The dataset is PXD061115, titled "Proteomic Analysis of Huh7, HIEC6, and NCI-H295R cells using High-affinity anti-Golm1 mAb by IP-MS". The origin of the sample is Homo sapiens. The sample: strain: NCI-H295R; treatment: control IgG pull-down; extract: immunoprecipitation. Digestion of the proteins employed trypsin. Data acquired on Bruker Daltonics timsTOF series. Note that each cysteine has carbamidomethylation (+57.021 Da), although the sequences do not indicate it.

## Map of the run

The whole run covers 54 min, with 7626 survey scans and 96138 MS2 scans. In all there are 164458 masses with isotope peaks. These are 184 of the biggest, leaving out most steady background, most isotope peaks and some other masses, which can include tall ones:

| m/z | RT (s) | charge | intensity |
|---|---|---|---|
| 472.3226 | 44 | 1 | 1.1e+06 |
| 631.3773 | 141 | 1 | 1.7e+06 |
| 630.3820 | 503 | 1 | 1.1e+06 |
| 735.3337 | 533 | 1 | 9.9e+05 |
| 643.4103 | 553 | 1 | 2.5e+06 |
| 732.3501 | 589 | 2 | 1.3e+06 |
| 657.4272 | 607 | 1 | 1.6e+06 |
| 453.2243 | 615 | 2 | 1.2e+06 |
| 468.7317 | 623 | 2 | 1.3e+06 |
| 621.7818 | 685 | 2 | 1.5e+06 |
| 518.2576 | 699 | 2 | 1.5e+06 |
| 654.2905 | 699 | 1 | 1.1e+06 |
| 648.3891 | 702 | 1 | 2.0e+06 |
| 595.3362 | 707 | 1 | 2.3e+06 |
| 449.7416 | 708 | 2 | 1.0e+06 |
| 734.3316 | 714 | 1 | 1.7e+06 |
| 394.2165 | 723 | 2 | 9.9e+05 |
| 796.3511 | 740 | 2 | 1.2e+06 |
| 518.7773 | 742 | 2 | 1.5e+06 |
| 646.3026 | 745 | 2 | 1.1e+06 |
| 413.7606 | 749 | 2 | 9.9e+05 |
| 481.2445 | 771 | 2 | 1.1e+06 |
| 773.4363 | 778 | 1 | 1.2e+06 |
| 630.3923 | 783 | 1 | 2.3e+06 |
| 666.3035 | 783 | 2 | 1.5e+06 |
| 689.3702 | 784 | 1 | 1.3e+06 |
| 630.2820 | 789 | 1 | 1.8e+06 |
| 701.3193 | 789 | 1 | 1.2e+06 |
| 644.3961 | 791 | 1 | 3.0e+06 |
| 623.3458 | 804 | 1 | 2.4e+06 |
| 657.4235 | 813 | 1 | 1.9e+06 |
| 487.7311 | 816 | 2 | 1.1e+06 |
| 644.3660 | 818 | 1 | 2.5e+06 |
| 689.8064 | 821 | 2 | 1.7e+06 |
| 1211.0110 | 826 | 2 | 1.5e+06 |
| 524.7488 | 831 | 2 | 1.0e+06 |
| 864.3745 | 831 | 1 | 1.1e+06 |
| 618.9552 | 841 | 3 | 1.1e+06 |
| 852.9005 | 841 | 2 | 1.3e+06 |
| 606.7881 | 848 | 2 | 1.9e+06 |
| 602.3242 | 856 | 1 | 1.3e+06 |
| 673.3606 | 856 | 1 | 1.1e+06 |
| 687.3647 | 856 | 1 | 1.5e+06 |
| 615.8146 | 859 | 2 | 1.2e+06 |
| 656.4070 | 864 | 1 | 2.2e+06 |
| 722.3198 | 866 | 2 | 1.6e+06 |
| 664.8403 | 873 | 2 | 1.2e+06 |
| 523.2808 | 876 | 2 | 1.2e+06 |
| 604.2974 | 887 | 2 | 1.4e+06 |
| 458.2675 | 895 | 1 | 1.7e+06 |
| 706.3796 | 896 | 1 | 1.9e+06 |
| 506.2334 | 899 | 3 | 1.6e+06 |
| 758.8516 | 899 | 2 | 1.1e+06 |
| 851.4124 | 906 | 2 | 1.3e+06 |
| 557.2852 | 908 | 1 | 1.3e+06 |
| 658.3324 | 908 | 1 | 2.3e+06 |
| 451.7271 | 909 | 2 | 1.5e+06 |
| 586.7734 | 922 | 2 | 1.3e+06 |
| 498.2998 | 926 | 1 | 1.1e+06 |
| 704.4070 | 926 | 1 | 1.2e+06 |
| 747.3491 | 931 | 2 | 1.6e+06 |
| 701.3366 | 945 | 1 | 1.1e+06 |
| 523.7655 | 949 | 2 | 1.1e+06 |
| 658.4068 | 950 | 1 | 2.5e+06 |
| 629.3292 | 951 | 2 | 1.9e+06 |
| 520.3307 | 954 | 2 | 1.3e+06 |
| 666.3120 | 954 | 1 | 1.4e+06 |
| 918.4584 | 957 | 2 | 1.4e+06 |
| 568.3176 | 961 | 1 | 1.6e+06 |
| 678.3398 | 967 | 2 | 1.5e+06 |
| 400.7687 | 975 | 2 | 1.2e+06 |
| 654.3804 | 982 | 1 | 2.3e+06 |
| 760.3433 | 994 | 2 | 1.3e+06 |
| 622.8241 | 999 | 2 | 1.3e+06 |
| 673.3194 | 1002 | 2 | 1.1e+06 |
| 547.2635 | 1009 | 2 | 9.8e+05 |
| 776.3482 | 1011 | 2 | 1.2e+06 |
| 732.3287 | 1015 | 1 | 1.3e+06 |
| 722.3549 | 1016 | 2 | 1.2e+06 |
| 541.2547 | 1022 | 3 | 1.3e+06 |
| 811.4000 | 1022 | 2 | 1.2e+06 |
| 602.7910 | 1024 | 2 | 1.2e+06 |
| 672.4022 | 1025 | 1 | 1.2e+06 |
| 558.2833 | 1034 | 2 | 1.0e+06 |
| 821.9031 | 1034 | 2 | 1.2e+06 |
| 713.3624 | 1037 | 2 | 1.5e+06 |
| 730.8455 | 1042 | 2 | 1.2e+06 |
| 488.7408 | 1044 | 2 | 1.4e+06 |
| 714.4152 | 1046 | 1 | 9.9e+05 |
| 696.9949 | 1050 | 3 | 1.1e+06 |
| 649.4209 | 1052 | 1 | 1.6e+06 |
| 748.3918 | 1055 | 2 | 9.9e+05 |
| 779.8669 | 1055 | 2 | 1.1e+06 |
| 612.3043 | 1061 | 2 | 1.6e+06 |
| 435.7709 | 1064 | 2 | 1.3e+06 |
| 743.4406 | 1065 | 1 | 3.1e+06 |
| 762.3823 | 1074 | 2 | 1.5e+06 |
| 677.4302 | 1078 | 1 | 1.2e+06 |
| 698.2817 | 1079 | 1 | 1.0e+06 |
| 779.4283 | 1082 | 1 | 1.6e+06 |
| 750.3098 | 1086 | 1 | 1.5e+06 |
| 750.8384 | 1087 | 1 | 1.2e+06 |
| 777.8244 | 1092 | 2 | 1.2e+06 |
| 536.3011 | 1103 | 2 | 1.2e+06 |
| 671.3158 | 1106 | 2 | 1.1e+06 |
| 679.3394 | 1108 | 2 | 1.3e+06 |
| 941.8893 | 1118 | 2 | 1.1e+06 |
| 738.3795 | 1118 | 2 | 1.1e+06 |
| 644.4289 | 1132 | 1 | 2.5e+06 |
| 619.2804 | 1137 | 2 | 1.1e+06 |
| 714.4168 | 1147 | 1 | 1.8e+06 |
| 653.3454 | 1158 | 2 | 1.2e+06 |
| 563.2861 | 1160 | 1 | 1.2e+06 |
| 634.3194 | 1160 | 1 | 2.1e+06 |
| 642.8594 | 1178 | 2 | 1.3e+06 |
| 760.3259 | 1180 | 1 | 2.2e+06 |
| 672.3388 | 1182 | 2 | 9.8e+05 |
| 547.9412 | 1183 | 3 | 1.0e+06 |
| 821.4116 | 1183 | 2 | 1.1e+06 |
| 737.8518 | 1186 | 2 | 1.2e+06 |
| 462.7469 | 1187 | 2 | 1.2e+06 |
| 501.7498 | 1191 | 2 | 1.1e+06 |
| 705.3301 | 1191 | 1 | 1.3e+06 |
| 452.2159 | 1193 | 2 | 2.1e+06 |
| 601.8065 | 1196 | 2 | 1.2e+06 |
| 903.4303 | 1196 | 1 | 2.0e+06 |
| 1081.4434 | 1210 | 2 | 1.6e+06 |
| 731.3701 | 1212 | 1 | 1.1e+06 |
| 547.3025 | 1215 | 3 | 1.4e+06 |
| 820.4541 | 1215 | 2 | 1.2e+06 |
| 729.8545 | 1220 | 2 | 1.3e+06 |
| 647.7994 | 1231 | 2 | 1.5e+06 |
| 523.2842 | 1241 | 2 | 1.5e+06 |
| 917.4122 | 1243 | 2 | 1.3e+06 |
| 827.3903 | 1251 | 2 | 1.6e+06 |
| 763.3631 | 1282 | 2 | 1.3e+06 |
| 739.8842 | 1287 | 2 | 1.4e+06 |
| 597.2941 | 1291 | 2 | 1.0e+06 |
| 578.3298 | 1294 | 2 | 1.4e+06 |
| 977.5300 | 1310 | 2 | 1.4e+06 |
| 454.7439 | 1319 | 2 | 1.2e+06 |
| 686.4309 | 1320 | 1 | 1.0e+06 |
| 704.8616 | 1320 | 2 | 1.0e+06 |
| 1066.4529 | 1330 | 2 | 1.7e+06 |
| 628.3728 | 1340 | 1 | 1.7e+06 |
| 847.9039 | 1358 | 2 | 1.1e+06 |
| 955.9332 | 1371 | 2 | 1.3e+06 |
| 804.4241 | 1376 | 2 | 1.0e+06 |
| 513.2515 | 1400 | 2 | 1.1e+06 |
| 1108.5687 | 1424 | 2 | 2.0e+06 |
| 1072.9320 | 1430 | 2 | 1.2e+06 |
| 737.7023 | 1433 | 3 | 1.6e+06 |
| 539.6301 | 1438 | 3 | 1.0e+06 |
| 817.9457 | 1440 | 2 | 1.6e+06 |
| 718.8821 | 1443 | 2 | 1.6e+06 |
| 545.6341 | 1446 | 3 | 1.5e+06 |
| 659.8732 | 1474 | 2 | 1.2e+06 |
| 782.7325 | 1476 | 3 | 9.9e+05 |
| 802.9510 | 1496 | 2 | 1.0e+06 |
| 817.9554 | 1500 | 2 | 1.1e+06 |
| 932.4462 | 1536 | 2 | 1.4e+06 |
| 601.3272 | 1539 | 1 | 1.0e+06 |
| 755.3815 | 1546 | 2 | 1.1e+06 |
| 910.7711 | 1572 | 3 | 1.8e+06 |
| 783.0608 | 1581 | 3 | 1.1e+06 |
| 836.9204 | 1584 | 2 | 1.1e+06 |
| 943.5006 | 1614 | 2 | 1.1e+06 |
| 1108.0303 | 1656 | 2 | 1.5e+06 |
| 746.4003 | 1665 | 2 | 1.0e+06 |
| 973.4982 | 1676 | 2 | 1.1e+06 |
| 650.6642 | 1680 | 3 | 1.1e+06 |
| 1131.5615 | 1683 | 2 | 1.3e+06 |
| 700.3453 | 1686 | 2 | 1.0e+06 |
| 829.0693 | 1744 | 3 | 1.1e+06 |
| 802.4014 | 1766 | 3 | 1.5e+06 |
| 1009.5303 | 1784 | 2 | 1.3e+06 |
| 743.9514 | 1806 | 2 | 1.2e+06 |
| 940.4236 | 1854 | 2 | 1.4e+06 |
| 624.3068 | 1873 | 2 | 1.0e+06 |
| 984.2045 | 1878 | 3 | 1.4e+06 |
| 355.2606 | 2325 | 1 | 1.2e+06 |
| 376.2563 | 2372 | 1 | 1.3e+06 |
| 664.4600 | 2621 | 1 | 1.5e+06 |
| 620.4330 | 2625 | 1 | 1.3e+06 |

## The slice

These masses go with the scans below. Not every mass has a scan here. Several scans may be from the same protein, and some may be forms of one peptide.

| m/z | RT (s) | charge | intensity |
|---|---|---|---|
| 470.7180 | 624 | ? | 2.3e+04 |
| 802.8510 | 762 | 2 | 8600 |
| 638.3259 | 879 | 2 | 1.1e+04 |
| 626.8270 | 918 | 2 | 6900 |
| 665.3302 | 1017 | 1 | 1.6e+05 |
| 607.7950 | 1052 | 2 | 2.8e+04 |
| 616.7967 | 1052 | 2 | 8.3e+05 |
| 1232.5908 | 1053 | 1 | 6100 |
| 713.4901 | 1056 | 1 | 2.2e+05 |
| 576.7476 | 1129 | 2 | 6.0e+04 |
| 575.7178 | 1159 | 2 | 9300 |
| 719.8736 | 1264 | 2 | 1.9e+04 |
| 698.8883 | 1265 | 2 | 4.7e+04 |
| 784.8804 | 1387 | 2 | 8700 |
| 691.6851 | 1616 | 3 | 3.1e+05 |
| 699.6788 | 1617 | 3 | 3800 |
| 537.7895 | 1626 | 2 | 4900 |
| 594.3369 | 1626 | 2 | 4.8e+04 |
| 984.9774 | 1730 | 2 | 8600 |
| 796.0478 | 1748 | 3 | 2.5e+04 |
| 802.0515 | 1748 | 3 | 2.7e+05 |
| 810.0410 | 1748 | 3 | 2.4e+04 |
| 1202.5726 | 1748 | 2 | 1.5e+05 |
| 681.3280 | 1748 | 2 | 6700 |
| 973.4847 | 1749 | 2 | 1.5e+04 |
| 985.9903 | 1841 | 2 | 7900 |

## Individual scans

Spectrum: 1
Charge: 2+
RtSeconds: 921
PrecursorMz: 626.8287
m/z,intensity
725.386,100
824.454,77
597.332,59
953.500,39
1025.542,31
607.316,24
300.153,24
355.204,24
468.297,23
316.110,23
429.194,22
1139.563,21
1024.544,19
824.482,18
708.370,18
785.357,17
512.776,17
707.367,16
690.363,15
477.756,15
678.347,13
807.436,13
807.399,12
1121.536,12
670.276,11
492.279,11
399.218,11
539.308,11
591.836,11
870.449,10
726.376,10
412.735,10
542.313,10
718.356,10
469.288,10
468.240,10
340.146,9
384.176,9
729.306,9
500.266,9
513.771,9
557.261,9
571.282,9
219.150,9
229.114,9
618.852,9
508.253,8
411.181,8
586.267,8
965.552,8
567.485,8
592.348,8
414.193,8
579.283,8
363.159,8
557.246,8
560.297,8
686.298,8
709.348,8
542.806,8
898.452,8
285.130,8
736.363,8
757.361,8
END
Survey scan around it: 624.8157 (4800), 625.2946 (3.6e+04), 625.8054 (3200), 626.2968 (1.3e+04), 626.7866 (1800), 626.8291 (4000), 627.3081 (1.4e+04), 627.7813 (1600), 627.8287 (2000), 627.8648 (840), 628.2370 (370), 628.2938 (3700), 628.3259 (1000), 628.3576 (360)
Rank 1: LDAQ[Deamidated]VQELHAK
Confidence: 0.99
Marked peaks:
229.114 b2
300.153 b3
316.110 DAQ[Deamidated] internal
355.204 y3
411.181 b4-H2O
412.735 y7++
429.194 b4
468.240 y8-H2O++
468.297 y4
512.776 y9++
597.332 y5
707.367 y6-H2O
708.370 y6-NH3
725.386 y6
785.357 b7
807.436 y7-NH3
824.454 y7
870.449 a8
898.452 b8
953.500 y8
1024.544 y9
1121.536 y10-H2O
1139.563 y10

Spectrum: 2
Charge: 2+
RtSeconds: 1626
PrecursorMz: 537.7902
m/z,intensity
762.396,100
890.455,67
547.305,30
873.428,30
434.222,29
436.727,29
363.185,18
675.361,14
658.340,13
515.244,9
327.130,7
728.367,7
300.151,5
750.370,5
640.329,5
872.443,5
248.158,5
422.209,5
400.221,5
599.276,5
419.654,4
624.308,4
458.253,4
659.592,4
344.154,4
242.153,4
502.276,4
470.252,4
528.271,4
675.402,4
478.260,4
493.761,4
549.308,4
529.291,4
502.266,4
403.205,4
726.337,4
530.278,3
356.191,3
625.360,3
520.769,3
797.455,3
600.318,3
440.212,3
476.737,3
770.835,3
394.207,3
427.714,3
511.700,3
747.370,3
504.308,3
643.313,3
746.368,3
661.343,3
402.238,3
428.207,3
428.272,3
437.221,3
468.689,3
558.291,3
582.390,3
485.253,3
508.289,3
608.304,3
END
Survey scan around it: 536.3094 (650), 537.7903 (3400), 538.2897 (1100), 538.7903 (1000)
Rank 1: ALQSQLADTK
Confidence: 0.99
Marked peaks:
248.158 y2
344.154 QSQ internal
363.185 y3
400.221 b4
434.222 y4
436.727 y8-H2O++
437.221 y8-NH3++
493.761 y9-NH3++
502.276 y9++
528.271 b5
529.291 y5-H2O
530.278 y5-NH3
547.305 y5
658.340 y6-NH3
675.361 y6
762.396 y7
872.443 y8-H2O
873.428 y8-NH3
890.455 y8

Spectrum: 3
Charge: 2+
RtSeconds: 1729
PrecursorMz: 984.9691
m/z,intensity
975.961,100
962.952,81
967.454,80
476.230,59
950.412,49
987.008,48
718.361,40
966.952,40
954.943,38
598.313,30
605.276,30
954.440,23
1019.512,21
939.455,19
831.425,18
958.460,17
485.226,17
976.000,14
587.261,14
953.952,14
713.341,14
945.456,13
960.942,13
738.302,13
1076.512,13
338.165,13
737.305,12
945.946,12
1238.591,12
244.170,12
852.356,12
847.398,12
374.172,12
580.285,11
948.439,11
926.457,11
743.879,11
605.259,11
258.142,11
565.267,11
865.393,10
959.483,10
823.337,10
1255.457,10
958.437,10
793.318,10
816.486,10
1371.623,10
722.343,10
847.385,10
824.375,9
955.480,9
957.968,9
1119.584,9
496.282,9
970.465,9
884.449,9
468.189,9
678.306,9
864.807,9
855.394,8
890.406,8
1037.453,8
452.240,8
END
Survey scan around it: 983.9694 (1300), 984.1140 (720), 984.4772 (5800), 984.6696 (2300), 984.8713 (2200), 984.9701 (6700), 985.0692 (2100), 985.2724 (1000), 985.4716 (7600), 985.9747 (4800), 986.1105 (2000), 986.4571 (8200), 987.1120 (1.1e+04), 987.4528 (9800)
Rank 1: LQNELDNVSTLLEEAEK with an aluminium ion in place of three protons (+23.958 Da); the site is not settled
Confidence: 0.90
Marked peaks:
258.142 y2-H2O
476.230 y4
485.226 b4
587.261 y5-H2O
598.313 b5
605.276 y5
718.361 y6
737.305 b6
855.394 y15-H2O++
950.412 b8
975.961 prec-H2O++
1019.512 y9
1037.453 b9
1371.623 y12

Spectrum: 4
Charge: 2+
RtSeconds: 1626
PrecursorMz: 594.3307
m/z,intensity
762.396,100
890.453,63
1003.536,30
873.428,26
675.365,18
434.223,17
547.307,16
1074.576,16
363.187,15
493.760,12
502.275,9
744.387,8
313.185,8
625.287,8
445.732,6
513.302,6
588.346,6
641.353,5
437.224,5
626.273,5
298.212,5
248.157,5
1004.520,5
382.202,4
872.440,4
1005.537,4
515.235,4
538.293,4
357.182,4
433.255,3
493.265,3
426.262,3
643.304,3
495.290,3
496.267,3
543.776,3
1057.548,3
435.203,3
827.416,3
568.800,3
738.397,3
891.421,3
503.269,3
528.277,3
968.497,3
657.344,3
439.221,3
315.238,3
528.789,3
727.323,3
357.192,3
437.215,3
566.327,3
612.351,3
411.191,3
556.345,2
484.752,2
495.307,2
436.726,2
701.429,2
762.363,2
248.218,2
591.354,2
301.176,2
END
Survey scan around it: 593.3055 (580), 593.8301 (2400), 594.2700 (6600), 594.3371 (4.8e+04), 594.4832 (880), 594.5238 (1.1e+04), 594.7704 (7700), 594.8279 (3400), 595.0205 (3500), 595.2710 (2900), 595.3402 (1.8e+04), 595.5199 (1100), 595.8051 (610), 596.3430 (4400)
Against scan 2, this peptide measures about 113.08 Da heavier. The two peak together, so the shorter may have broken off the longer in the ion source. Shared peaks include scan 2's y2, y3, y4, y5, y6, y7, y8 and y9++. Shifted by that mass: that scan's b4 to 513.302 (b5 here), b5 to 641.353 (b6 here).
Rank 1: LALQSQLADTK
Confidence: 0.99
Marked peaks:
248.157 y2
298.212 b3
313.185 ALQ internal
363.187 y3
434.223 y4
436.726 y8-H2O++
437.215 y8-NH3++
445.732 y8++
493.265 y9-H2O++
493.760 y9-NH3++
495.290 b5-H2O
502.275 y9++
513.302 b5
528.789 y10-H2O++
547.307 y5
641.353 b6
675.365 y6
744.387 y7-H2O
762.396 y7
872.440 y8-H2O
873.428 y8-NH3
890.453 y8
1003.536 y9
1057.548 y10-NH3
1074.576 y10

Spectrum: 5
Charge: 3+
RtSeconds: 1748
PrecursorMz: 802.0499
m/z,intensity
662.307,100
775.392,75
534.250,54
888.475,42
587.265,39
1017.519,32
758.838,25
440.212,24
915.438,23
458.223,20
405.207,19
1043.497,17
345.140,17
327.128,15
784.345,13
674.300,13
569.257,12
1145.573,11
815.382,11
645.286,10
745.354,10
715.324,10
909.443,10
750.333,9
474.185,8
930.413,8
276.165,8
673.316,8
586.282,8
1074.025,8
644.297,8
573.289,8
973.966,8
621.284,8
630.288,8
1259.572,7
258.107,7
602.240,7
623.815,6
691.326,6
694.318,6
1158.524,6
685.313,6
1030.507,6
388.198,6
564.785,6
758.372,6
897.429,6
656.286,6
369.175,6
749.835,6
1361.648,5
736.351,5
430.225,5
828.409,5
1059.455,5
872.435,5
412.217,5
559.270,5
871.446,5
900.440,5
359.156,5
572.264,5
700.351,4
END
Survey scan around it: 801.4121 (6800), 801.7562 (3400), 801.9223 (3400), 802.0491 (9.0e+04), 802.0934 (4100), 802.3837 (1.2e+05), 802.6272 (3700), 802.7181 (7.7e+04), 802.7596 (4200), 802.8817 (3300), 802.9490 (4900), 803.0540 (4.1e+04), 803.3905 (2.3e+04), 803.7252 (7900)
Rank 1: DAASLESQLQDTQELLQEETR
Confidence: 0.99
Marked peaks:
258.107 b3
276.165 y2
327.128 b4-H2O
345.140 b4
359.156 TQE internal
388.198 y6++
405.207 y3
430.225 a5
440.212 b5-H2O
458.223 b5
474.185 DTQE internal
534.250 y4
559.270 a6
569.257 b6-H2O
573.289 y9++
587.265 b6
623.815 y10++
644.297 y5-H2O
645.286 y5-NH3
656.286 b7-H2O
662.307 y5
674.300 b7
736.351 y12-H2O++
745.354 y12++
758.372 y6-NH3
775.392 y6
784.345 b8-H2O
871.446 y7-NH3
888.475 y7
897.429 b9-H2O
900.440 y15-H2O++
909.443 y15++
915.438 b9
973.966 y16++
1017.519 y8
1030.507 y17++
1043.497 b10
1074.025 y18++
1145.573 y9
1158.524 b11
1259.572 b12
1361.648 y11

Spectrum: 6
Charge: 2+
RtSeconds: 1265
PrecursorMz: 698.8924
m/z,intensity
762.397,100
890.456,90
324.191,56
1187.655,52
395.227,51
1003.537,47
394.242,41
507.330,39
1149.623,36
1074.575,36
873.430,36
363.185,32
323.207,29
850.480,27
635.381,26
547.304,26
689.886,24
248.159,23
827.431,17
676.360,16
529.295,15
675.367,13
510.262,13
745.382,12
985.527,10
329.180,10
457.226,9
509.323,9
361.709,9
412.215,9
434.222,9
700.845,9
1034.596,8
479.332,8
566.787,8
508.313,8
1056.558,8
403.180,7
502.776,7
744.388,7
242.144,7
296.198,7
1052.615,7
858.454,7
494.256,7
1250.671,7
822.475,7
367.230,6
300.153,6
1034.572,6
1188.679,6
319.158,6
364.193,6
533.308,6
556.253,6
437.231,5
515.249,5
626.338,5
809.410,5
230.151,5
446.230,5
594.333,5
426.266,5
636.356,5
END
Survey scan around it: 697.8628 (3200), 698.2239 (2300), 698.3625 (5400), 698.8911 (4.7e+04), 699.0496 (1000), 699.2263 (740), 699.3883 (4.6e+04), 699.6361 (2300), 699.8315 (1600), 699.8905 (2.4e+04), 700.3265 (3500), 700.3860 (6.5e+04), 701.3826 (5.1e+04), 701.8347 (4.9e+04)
Rank 1: unassigned

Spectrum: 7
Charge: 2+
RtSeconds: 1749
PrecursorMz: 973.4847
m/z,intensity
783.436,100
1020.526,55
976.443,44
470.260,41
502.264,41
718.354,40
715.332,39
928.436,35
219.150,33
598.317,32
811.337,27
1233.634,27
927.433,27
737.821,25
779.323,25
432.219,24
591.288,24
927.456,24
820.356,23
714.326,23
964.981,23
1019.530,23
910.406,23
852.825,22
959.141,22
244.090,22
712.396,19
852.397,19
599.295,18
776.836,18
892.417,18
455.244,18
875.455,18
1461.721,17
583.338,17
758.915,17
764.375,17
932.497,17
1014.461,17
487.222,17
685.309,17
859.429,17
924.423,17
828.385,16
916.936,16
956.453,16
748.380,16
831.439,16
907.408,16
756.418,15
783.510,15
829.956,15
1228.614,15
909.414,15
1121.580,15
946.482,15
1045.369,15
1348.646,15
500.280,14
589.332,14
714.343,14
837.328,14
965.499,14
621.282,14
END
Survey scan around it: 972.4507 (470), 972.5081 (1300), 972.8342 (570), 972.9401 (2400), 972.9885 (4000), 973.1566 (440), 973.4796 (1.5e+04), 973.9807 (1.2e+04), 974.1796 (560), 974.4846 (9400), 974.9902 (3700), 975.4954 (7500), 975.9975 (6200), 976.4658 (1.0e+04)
Against scan 3, the neutral mass is about 22.97 Da lighter. The peaks in common include that scan's b5, y6 and y9. Shifted by that mass: scan 3's b8 to 927.433, b9 to 1014.461, y12 to 1348.646.
Rank 1: LQNELDN[Deamidated]VSTLLEEAEK
Confidence: 0.90
Marked peaks:
598.317 b5
718.354 y6
811.337 b7-NH3
828.385 b7
831.439 y7
909.414 b8-H2O
910.406 b8-NH3
916.936 y16++
927.433 b8
932.497 y8
964.981 prec-NH3++
1014.461 b9
1019.530 y9
1228.614 b11
1233.634 y11
1348.646 y12
1461.721 y13

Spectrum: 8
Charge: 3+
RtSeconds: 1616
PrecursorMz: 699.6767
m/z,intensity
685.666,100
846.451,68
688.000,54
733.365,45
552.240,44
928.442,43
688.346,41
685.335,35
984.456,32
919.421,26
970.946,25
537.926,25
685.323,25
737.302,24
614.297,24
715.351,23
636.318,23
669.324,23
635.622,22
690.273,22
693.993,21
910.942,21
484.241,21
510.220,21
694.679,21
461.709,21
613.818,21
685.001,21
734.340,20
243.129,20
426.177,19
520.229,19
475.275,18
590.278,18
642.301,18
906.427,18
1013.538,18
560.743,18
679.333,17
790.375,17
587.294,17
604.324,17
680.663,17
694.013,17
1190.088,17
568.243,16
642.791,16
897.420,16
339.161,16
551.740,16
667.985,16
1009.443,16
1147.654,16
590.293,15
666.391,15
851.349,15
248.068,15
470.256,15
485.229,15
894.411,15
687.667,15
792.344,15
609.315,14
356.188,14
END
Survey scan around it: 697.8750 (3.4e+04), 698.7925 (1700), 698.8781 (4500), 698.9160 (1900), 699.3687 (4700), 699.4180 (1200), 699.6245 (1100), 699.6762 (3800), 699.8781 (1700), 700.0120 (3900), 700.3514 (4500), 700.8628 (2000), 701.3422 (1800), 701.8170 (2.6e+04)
Rank 1: LQNELDNVSTLLEEAEKK and an aluminium ion in place of three protons (+23.958 Da), position not fixed by the fragments
Confidence: 0.40
Marked peaks:
339.161 b3-NH3
356.188 b3
475.275 y4
485.229 b4
587.294 y5-NH3
604.324 y5
694.013 prec-NH3+++
715.351 y6-H2O
733.365 y6
737.302 b6
846.451 y7
851.349 b7
919.421 y16-H2O++
928.442 y16++

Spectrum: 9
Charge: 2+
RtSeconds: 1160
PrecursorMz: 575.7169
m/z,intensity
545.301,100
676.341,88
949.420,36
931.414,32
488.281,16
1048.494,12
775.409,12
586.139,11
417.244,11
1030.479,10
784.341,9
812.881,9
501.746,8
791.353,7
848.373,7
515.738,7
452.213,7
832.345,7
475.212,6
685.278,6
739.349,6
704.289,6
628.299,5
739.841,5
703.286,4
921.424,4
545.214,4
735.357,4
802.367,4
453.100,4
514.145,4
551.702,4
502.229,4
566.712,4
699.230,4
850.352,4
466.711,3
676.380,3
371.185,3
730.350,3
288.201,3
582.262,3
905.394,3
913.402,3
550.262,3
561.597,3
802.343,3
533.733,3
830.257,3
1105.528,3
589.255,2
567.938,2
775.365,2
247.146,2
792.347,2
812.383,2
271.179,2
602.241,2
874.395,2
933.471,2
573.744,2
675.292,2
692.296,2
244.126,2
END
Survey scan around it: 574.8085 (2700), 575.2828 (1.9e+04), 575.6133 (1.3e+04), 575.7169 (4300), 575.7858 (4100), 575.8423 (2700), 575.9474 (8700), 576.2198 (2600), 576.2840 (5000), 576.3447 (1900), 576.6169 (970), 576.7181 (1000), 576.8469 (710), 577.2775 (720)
Rank 1: ADMEDLMSSK plus an aluminium ion in place of three protons (+23.958 Da), site not determined
Confidence: 0.30
Marked peaks:
452.213 y4
566.712 prec-H2O++
586.139 b5
699.230 b6
704.289 y6
830.257 b7

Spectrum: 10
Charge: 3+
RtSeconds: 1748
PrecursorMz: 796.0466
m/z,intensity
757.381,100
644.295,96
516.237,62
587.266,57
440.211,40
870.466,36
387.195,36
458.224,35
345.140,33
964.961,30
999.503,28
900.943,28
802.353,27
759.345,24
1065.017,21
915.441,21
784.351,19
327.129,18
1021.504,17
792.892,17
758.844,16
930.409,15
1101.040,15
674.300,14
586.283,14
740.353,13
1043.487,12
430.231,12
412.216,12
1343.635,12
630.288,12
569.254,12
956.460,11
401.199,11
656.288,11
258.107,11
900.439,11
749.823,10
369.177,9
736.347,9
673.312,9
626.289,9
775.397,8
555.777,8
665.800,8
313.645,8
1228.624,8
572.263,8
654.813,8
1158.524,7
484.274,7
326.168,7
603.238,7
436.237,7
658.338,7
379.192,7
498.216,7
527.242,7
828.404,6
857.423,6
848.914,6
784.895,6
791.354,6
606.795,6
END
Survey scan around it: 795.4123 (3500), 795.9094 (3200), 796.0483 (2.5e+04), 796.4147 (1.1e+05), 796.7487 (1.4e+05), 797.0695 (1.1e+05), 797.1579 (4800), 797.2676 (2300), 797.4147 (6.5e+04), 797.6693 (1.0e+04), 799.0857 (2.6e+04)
Against scan 5, this peptide measures about 18.01 Da lighter. The peaks in common include scan 5's b3, b4, b5, b6, b7, b9, b10 and b11. Shifted by that mass, divided by the ion's charge: that scan's y3 to 387.195, y4 to 516.237, y5 to 644.295, y6 to 757.381, y6++ to 379.192.
Rank 1: DAASLESQLQDTQELLQEET[Dehydrated]R
Confidence: 0.55
Lower-ranked matches: DAASLESQLQDTQELLQEE[Dehydrated]TR (prob. 0.25); DAASLESQLQDTQELLQE[Dehydrated]ETR (prob. 0.05)
The doubt is over which residue is modified.
Marked peaks, taking the likeliest candidate:
258.107 b3
313.645 y5-H2O++
327.129 b4-H2O
345.140 b4
379.192 y6++
387.195 y3
401.199 ASLE internal
430.231 a5
440.211 b5-H2O
458.224 b5
484.274 QELL internal
516.237 y4
555.777 y9-NH3++
569.254 b6-H2O
587.266 b6
626.289 y5-H2O
644.295 y5
656.288 b7-H2O
674.300 b7
736.347 y12++
740.353 y6-NH3
757.381 y6
784.351 b8-H2O
792.892 y13++
802.353 b8
870.466 y7
900.439 y15++
915.441 b9
956.460 y16-NH3++
964.961 y16++
999.503 y8
1021.504 y17++
1043.487 b10
1065.017 y18++
1158.524 b11
1228.624 y10
1343.635 y11

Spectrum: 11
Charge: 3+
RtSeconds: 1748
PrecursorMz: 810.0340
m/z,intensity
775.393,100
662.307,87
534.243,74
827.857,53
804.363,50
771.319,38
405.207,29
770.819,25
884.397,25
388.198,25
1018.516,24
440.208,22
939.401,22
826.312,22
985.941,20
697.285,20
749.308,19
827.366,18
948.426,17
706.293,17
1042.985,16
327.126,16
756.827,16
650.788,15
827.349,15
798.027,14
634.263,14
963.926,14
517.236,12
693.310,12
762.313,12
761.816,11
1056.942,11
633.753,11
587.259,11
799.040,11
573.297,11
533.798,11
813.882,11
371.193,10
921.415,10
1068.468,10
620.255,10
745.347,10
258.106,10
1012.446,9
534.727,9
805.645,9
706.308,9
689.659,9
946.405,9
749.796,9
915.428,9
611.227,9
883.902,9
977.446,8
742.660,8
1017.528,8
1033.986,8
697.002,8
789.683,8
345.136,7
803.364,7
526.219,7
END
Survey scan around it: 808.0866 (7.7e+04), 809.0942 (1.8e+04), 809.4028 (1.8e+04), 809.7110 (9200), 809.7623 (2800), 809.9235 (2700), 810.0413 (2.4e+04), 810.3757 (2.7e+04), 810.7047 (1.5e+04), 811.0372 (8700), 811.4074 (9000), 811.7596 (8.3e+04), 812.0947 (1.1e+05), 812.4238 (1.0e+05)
Compared with scan 5, the neutral mass is about 23.95 Da heavier. The peaks in common include that scan's y3, y4, y5, y6, y6++, y8, y9++ and y12++. Moved by the same mass, divided by the ion's charge: scan 5's b6 to 611.227, b9 to 939.401, y16++ to 985.941.
Rank 1: DAASLESQLQDTQELLQEETR with an aluminium ion in place of three protons (+23.958 Da); the site is not settled
Confidence: 0.90
Marked peaks:
258.106 b3
327.126 b4-H2O
345.136 b4
371.193 QEL internal
388.198 y6++
405.207 y3
440.208 b5-H2O
534.243 y4
573.297 y9++
611.227 b6
662.307 y5
745.347 y12++
775.393 y6
804.363 prec-NH3+++
826.312 b8
939.401 b9
977.446 y16-NH3++
985.941 y16++
1017.528 y8
1033.986 y17-NH3++

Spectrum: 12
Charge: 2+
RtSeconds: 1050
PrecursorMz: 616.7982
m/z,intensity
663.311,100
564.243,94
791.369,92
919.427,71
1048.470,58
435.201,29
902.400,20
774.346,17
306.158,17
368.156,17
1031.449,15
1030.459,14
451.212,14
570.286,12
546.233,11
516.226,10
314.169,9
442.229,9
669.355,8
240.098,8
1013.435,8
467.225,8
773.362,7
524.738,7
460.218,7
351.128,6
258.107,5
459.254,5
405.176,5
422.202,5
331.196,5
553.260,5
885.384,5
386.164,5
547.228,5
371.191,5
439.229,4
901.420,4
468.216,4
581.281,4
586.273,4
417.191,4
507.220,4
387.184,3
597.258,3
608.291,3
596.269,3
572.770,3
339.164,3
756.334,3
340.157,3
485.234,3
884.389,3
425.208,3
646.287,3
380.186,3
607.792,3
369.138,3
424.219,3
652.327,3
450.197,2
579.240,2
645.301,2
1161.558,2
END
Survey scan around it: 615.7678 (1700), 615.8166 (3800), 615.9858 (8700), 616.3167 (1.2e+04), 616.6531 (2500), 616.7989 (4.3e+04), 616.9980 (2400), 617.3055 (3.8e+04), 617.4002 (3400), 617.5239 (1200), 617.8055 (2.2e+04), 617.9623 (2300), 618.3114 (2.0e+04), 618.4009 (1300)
Rank 1: ALEQQVEEMR
Confidence: 0.99
Marked peaks:
240.098 EQ-H2O internal
258.107 EQ internal
306.158 y2
314.169 b3
368.156 EQQ-H2O internal
371.191 LEQ internal
386.164 EQQ internal
387.184 y6-H2O++
417.191 y3-H2O
424.219 b4-H2O
435.201 y3
442.229 b4
451.212 y7-H2O++
460.218 y7++
485.234 EQQV internal
516.226 y8-NH3++
524.738 y8++
546.233 y4-H2O
553.260 b5-NH3
564.243 y4
570.286 b5
572.770 y9-NH3++
581.281 y9++
607.792 prec-H2O++
608.291 prec-NH3++
645.301 y5-H2O
646.287 y5-NH3
652.327 b6-NH3
663.311 y5
669.355 b6
773.362 y6-H2O
774.346 y6-NH3
791.369 y6
901.420 y7-H2O
902.400 y7-NH3
919.427 y7
1030.459 y8-H2O
1031.449 y8-NH3
1048.470 y8
1161.558 y9

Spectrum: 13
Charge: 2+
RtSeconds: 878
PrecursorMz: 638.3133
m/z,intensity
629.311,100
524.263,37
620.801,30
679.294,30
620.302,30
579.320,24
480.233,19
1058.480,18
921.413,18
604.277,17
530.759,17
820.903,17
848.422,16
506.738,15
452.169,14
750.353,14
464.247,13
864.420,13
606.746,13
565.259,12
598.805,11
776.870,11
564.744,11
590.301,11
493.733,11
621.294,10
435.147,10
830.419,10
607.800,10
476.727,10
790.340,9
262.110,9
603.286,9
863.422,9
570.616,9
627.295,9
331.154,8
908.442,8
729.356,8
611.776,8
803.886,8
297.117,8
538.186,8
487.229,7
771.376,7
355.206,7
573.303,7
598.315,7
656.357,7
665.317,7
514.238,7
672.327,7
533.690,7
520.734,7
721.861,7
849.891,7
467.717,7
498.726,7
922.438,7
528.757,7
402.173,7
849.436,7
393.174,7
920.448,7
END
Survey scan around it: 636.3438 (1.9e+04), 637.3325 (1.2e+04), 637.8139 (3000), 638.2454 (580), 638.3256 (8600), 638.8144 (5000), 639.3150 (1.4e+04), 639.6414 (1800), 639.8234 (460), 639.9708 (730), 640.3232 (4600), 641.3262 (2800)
Against scan 1, the neutral mass is about 22.97 Da heavier. The peaks in common include scan 1's y3. Shifted by that mass, divided by the ion's charge: scan 1's b8 to 921.413, y9++ to 524.263.
Rank 1: LDAQVQELHAK + an aluminium ion in place of three protons (+23.958 Da) (site open)
Confidence: 0.90
Marked peaks:
355.206 y3
480.233 y8-NH3++
520.734 b9-H2O++
524.263 y9++
565.259 b10++
603.286 y5-H2O
604.277 y5-NH3
621.294 y5
629.311 prec-H2O++
790.340 b7-H2O
830.419 y7-H2O
848.422 y7
921.413 b8
1058.480 b9

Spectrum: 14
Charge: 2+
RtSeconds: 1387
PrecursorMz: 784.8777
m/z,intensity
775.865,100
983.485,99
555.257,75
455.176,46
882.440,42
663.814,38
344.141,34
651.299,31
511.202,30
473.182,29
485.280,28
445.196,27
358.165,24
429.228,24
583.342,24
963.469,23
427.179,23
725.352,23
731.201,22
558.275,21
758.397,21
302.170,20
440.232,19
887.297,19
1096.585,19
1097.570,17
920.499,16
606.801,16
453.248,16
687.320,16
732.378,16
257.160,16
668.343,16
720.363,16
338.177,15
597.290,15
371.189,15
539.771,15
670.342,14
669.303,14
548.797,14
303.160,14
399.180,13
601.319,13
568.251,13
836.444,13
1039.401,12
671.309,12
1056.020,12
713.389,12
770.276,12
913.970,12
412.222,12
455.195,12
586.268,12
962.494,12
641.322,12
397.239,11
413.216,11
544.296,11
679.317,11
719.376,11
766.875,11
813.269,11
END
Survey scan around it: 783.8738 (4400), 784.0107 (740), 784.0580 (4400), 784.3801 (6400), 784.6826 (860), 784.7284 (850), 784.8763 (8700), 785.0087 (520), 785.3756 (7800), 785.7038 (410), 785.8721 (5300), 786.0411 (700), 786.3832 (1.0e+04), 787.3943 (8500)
Rank 1: ELDDLTVDLDHQR
Confidence: 0.99
Marked peaks:
344.141 LDD internal
358.165 b3
440.232 y3
455.176 b4-H2O
473.182 b4
548.797 y9++
555.257 y4
558.275 a5
568.251 b5-H2O
586.268 b5
597.290 y10-H2O++
663.814 y11++
668.343 y5
669.303 b6-H2O
687.320 b6
720.363 y12++
775.865 prec-H2O++
882.440 y7
983.485 y8
1096.585 y9

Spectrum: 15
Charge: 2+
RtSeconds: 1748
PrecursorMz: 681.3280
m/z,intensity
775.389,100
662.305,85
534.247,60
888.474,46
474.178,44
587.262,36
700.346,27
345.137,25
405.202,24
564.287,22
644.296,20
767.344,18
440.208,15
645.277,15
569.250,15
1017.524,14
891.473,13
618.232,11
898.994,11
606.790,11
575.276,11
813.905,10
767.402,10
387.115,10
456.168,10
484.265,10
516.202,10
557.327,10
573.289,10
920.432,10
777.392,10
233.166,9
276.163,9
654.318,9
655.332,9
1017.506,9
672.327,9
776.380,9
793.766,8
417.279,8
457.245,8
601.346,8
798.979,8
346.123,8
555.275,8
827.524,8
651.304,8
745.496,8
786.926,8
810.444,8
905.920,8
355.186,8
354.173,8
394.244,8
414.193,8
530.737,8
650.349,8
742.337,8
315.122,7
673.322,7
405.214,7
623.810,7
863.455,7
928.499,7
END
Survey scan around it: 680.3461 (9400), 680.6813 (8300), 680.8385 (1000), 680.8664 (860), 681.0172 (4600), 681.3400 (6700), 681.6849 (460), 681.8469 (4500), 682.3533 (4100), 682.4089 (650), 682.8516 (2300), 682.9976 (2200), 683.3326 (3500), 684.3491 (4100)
Relative to scan 5, this peptide measures about 1042.49 Da lighter. Shared peaks include scan 5's y3, y4, y5, y6, y7, y8, y9++ and y10++.
Rank 1: DTQELLQEETR
Confidence: 0.99
Marked peaks:
276.163 y2
345.137 b3
405.202 y3
456.168 b4-H2O
474.178 b4
534.247 y4
564.287 y9-H2O++
569.250 b5-H2O
573.289 y9++
587.262 b5
623.810 y10++
644.296 y5-H2O
645.277 y5-NH3
662.305 y5
672.327 prec-H2O++
700.346 b6
775.389 y6
888.474 y7
1017.524 y8

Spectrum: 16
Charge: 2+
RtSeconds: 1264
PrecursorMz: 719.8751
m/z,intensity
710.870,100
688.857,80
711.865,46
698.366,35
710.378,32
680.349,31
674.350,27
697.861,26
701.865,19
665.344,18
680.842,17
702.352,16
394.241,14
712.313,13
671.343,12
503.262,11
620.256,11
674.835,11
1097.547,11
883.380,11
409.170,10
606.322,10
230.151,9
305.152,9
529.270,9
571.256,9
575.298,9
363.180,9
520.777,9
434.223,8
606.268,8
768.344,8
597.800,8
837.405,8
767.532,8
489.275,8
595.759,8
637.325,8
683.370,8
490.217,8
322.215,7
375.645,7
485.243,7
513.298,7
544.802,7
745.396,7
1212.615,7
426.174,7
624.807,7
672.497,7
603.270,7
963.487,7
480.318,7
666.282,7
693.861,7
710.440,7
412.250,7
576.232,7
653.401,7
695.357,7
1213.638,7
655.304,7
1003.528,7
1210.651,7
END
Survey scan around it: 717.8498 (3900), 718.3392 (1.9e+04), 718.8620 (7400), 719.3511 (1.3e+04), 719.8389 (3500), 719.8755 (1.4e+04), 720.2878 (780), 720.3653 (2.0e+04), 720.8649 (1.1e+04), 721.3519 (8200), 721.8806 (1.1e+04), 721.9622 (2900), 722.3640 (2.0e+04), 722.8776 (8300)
Rank 1: unknown

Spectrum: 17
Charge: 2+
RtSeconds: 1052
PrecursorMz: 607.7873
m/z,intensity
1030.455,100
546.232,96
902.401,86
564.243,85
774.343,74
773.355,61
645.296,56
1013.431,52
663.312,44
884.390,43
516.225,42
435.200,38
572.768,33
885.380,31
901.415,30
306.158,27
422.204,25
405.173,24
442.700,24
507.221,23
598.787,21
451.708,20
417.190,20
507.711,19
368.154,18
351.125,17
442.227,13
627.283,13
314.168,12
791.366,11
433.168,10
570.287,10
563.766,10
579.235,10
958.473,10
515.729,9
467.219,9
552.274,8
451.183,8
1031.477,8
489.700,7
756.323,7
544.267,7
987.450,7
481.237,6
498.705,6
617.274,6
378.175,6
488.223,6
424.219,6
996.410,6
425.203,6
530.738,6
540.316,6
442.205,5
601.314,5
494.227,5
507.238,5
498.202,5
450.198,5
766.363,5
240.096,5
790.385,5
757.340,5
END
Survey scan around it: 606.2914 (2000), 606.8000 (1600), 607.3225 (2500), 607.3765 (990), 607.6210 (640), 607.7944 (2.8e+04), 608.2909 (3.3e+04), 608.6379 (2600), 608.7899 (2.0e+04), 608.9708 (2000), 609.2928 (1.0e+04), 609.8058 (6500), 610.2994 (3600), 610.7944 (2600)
Against scan 12, the neutral mass is about 18.02 Da lighter. Shared peaks include that scan's b3, b4, b5, y2 and y3. Shifted by that mass: that scan's y4 to 546.232, y5 to 645.296, y6 to 773.355, y7 to 901.415, y8 to 1030.455.
Rank 1: ALEQQVE[Dehydrated]EMR
Confidence: 0.65
Lower-ranked matches: ALEQQVEE[Dehydrated]MR (prob. 0.10)
The doubt is over which residue is modified.
Marked peaks, taking the likeliest candidate:
306.158 y2
314.168 b3
378.175 y6-H2O++
417.190 y3-H2O
424.219 b4-H2O
425.203 b4-NH3
435.200 y3
442.205 y7-H2O++
442.227 b4
442.700 y7-NH3++
467.219 QQVE[Dehydrated] internal
507.221 y8-NH3++
515.729 y8++
546.232 y4
552.274 b5-H2O
563.766 y9-NH3++
570.287 b5
598.787 prec-H2O++
627.283 y5-H2O
645.296 y5
756.323 y6-NH3
773.355 y6
884.390 y7-NH3
901.415 y7
1013.431 y8-NH3
1030.455 y8

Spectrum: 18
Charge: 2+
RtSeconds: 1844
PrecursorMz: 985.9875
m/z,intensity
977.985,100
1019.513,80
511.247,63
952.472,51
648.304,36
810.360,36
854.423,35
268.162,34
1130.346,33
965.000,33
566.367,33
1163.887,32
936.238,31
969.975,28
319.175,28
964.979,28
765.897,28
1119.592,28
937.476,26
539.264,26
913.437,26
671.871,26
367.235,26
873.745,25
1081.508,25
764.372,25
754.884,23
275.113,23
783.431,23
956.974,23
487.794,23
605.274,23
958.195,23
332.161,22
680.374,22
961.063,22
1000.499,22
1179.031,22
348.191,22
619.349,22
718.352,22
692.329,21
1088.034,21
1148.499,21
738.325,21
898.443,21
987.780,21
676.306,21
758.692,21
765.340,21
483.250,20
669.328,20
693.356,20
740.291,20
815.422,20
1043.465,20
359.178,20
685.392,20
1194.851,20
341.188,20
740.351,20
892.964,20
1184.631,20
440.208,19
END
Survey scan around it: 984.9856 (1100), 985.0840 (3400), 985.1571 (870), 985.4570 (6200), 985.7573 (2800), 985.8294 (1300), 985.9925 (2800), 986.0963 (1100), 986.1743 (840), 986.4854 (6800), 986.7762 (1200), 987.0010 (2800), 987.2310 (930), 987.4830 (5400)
Rank 1: [Delta:H(2)C(2)]-LQNELDNVSTLLEEAEK
Confidence: 0.40
Marked peaks:
268.162 b2
483.250 a4
511.247 b4
605.274 y5
718.352 y6
952.472 b8
1019.513 y9

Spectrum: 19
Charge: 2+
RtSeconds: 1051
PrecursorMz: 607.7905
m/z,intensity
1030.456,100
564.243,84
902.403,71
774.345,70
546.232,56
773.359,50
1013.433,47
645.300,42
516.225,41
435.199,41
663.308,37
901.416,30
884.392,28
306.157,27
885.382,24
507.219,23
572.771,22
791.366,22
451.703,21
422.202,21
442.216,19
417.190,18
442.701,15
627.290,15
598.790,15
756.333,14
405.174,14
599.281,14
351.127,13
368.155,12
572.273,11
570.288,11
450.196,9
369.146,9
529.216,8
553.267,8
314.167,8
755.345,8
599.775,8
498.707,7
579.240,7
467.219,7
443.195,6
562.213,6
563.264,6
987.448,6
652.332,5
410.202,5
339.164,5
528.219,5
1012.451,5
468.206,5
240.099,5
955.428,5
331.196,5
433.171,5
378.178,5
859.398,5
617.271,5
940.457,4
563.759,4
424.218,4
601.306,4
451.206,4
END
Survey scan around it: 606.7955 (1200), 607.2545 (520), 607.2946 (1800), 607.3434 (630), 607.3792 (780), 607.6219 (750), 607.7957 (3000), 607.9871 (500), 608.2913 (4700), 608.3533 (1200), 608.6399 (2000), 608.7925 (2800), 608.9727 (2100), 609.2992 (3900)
Compared with scan 12, this peptide measures about 18.02 Da lighter. The peaks in common include that scan's b3, b5, y2 and y3. Shifted by that mass, divided by the ion's charge: scan 12's y4 to 546.232, y5 to 645.300, y6 to 773.359, y7 to 901.416, y7++ to 451.206.
Rank 1: ALEQQVE[Dehydrated]EMR
Confidence: 0.75
Lower-ranked matches: ALEQQVEE[Dehydrated]MR (prob. 0.15)
The doubt is over which residue is modified.
Marked peaks, taking the likeliest candidate:
306.157 y2
314.167 b3
339.164 QVE[Dehydrated] internal
378.178 y6-H2O++
417.190 y3-H2O
424.218 b4-H2O
435.199 y3
442.701 y7-NH3++
451.206 y7++
467.219 QQVE[Dehydrated] internal
468.206 QVE[Dehydrated]E internal
507.219 y8-NH3++
528.219 y4-H2O
546.232 y4
563.264 y9-H2O++
563.759 y9-NH3++
570.288 b5
572.273 y9++
598.790 prec-H2O++
599.281 prec-NH3++
627.290 y5-H2O
645.300 y5
652.332 b6-NH3
755.345 y6-H2O
756.333 y6-NH3
773.359 y6
884.392 y7-NH3
901.416 y7
1012.451 y8-H2O
1013.433 y8-NH3
1030.456 y8

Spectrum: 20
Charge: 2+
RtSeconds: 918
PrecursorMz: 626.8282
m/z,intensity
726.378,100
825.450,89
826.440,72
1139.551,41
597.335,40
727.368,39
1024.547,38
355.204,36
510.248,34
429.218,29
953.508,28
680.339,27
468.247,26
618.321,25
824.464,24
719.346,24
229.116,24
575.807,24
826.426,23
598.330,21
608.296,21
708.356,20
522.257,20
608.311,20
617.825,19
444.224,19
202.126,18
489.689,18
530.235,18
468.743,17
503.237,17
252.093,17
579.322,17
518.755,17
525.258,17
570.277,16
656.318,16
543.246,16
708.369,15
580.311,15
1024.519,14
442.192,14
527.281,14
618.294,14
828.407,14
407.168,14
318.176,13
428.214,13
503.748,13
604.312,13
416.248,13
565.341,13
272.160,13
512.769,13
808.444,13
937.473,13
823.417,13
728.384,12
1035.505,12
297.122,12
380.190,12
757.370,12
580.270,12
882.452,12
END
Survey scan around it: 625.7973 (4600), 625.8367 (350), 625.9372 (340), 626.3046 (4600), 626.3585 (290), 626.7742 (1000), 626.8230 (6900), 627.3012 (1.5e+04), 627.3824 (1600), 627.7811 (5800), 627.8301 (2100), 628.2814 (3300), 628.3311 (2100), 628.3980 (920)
The same precursor as scan 1 and at about the same time. A modification may sit on another residue here, which would move the fragments between the two sites. Shared peaks include scan 1's b2, y3, y5, y8, y9, y9++ and y10.
Rank 1: LDAQVQ[Deamidated]ELHAK
Confidence: 0.99
Marked peaks:
229.116 b2
272.160 a3
355.204 y3
380.190 ELH internal
428.214 b4
468.247 y8-H2O++
468.743 y8-NH3++
510.248 b5-NH3
512.769 y9++
527.281 b5
570.277 y10++
579.322 y5-H2O
580.311 y5-NH3
597.335 y5
617.825 prec-H2O++
618.321 prec-NH3++
656.318 b6
708.369 y6-H2O
726.378 y6
825.450 y7
953.508 y8
1024.547 y9
1035.505 b9
1139.551 y10

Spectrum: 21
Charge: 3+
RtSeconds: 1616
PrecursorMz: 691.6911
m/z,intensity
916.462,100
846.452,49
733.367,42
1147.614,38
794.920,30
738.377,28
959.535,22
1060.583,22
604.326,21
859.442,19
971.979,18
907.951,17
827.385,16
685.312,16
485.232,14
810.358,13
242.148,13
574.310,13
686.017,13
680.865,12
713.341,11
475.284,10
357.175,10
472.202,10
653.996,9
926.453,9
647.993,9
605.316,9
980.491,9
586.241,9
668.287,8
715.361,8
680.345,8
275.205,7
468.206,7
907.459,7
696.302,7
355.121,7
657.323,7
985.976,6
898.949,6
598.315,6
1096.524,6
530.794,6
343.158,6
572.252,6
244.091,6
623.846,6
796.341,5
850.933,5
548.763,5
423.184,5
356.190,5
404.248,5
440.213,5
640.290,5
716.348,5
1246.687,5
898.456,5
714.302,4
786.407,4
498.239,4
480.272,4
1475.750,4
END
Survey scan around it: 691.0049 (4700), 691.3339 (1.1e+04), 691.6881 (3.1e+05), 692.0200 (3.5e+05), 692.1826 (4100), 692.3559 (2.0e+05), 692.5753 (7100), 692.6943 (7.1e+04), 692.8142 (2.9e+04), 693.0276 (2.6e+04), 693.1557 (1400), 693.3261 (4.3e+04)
Relative to scan 3, this peptide measures about 104.13 Da heavier. Shared peaks include scan 3's b4 and b5. Shifted by that mass: that scan's y12 to 1475.750 (y13 here).
Rank 1: LQNELDNVSTLLEEAEKK
Confidence: 0.99
Marked peaks:
242.148 b2
244.091 NE internal
275.205 y2
343.158 LDN internal
356.190 b3
357.175 NEL internal
404.248 y3
468.206 b4-NH3
472.202 NELD internal
475.284 y4
480.272 y8++
485.232 b4
530.794 y9++
574.310 y10++
598.315 b5
604.326 y5
623.846 y11++
653.996 y17+++
680.865 y12++
686.017 prec-NH3+++
713.341 b6
715.361 y6-H2O
716.348 y6-NH3
733.367 y6
738.377 y13++
786.407 y14-NH3++
794.920 y14++
810.358 b7-NH3
827.385 b7
846.452 y7
850.933 y15-NH3++
859.442 y15++
898.456 a8
907.459 y16-H2O++
907.951 y16-NH3++
916.462 y16++
926.453 b8
959.535 y8
971.979 y17-NH3++
980.491 y17++
1060.583 y9
1096.524 b10-H2O
1147.614 y10
1246.687 y11
1475.750 y13

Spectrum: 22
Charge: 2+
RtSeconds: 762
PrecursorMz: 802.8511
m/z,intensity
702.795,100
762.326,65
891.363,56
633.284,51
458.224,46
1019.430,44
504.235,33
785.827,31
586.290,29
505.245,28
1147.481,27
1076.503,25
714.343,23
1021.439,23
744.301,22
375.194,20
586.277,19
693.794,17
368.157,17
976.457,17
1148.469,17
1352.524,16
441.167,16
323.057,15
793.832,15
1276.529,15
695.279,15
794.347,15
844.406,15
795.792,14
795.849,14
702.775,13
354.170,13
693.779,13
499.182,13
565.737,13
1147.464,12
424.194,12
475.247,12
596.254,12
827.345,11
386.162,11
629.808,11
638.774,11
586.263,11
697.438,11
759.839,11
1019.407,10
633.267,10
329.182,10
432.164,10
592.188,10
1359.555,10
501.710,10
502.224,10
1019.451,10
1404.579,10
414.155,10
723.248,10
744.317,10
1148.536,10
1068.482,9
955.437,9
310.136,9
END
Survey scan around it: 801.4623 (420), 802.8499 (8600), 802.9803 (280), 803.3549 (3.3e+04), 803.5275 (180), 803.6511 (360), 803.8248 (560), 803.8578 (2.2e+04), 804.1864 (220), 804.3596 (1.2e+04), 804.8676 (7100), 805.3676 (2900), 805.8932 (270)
Rank 1: SLQEQQEEEEEAR
Confidence: 0.99
Marked peaks:
329.182 b3
375.194 y3
458.224 b4
501.710 y8-NH3++
504.235 y4
565.737 y9-NH3++
586.277 b5
633.284 y5
638.774 y10++
693.794 y11-H2O++
702.795 y11++
714.343 b6
744.317 y6-H2O
762.326 y6
794.347 prec-NH3++
891.363 y7
1019.430 y8
1147.481 y9
1276.529 y10
1359.555 b11
1404.579 y11

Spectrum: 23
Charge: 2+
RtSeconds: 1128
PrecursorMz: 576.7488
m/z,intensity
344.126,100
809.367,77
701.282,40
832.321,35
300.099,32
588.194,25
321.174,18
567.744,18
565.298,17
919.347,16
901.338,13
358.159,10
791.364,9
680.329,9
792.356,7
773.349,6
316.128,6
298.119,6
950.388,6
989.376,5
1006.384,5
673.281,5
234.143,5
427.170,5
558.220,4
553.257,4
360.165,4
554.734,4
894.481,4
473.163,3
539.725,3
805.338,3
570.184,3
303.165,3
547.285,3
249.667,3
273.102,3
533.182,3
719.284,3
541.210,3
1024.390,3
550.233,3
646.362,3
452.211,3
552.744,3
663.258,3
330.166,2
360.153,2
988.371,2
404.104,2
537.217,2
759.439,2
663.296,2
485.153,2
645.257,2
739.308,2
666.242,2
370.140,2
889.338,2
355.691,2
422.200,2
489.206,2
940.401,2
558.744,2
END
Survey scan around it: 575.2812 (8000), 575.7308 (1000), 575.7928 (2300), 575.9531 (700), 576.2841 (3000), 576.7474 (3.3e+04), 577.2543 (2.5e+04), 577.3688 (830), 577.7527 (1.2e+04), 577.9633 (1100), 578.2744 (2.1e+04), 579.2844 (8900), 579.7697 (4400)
Rank 1: [Delta:H(2)C(2)]-ADMEDLMSSK
Confidence: 0.90
Marked peaks:
234.143 y2
303.165 y3-H2O
316.128 a3
321.174 y3
344.126 b3
358.159 EDL internal
452.211 y4
473.163 b4
547.285 y5-H2O
565.298 y5
567.744 prec-H2O++
570.184 b5-H2O
588.194 b5
663.296 y6-NH3
673.281 a6
680.329 y6
701.282 b6
791.364 y7-H2O
792.356 y7-NH3
809.367 y7
832.321 b7
901.338 b8-H2O
919.347 b8
940.401 y8
988.371 b9-H2O
1006.384 b9

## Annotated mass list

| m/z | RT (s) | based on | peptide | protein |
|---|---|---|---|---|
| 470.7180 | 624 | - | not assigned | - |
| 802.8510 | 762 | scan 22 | SLQEQQEEEEEAR | MYH10 |
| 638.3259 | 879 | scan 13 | LDAQVQELHAK + an aluminium ion in place of three protons (+23.958 Da) (site open) | MYH10 |
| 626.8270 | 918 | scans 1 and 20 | LDAQ[Deamidated]VQELHAK | MYH10 |
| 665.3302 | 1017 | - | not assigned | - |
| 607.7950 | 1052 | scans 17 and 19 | ALEQQVE[Dehydrated]EMR (site uncertain) | MYH10 |
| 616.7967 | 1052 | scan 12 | ALEQQVEEMR | MYH10 |
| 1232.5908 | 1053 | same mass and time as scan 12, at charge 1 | ALEQQVEEMR | MYH10 |
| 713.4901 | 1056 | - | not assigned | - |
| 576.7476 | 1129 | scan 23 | [Delta:H(2)C(2)]-ADMEDLMSSK | MYH10 |
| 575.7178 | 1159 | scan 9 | ADMEDLMSSK with an aluminium ion in place of three protons (+23.958 Da) (unlocalised) (only a guess) | MYH10, if the peptide is right |
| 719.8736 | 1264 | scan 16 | not assigned | - |
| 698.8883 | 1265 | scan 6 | not assigned | - |
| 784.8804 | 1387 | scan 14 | ELDDLTVDLDHQR | MYH10 |
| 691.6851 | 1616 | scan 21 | LQNELDNVSTLLEEAEKK | MYH10 |
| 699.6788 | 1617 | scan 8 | LQNELDNVSTLLEEAEKK, carrying an aluminium ion in place of three protons (+23.958 Da) at an undetermined site (only a guess) | MYH10, if the peptide is right |
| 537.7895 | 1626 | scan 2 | ALQSQLADTK | MYH10 |
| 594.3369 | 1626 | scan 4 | LALQSQLADTK | MYH10 |
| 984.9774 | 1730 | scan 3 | LQNELDNVSTLLEEAEK plus an aluminium ion in place of three protons (+23.958 Da), site not determined | MYH10 |
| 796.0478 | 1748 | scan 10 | DAASLESQLQDTQELLQEET[Dehydrated]R (site uncertain) | MYH10 |
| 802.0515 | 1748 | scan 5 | DAASLESQLQDTQELLQEETR | MYH10 |
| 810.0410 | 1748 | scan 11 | DAASLESQLQDTQELLQEETR with an aluminium ion in place of three protons (+23.958 Da); the site is not settled | MYH10 |
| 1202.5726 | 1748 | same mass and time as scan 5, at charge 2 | DAASLESQLQDTQELLQEETR | MYH10 |
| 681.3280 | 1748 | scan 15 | DTQELLQEETR | MYH10 (or a close relative) |
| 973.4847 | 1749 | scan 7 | LQNELDN[Deamidated]VSTLLEEAEK | MYH10 |
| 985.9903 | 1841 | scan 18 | [Delta:H(2)C(2)]-LQNELDNVSTLLEEAEK (only a guess) | MYH10, if the peptide is right |

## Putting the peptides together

- Scans 1, 2, 3, 4, 5, 7, 10, 11, 12, 13, 14, 15, 19, 20, 21, 22 and 23: 11 peptides of Myosin-10 (MYH10, P35580). These scans cover residues 1257-1267, 1285-1302, 1309-1329, 1347-1359, 1367-1377, 1428-1440, 1511-1520 and 1536-1545 of its 1976 residues. 1 of the peptides could also come from a close relative. Scans 8, 9, 17 and 18 may belong here too.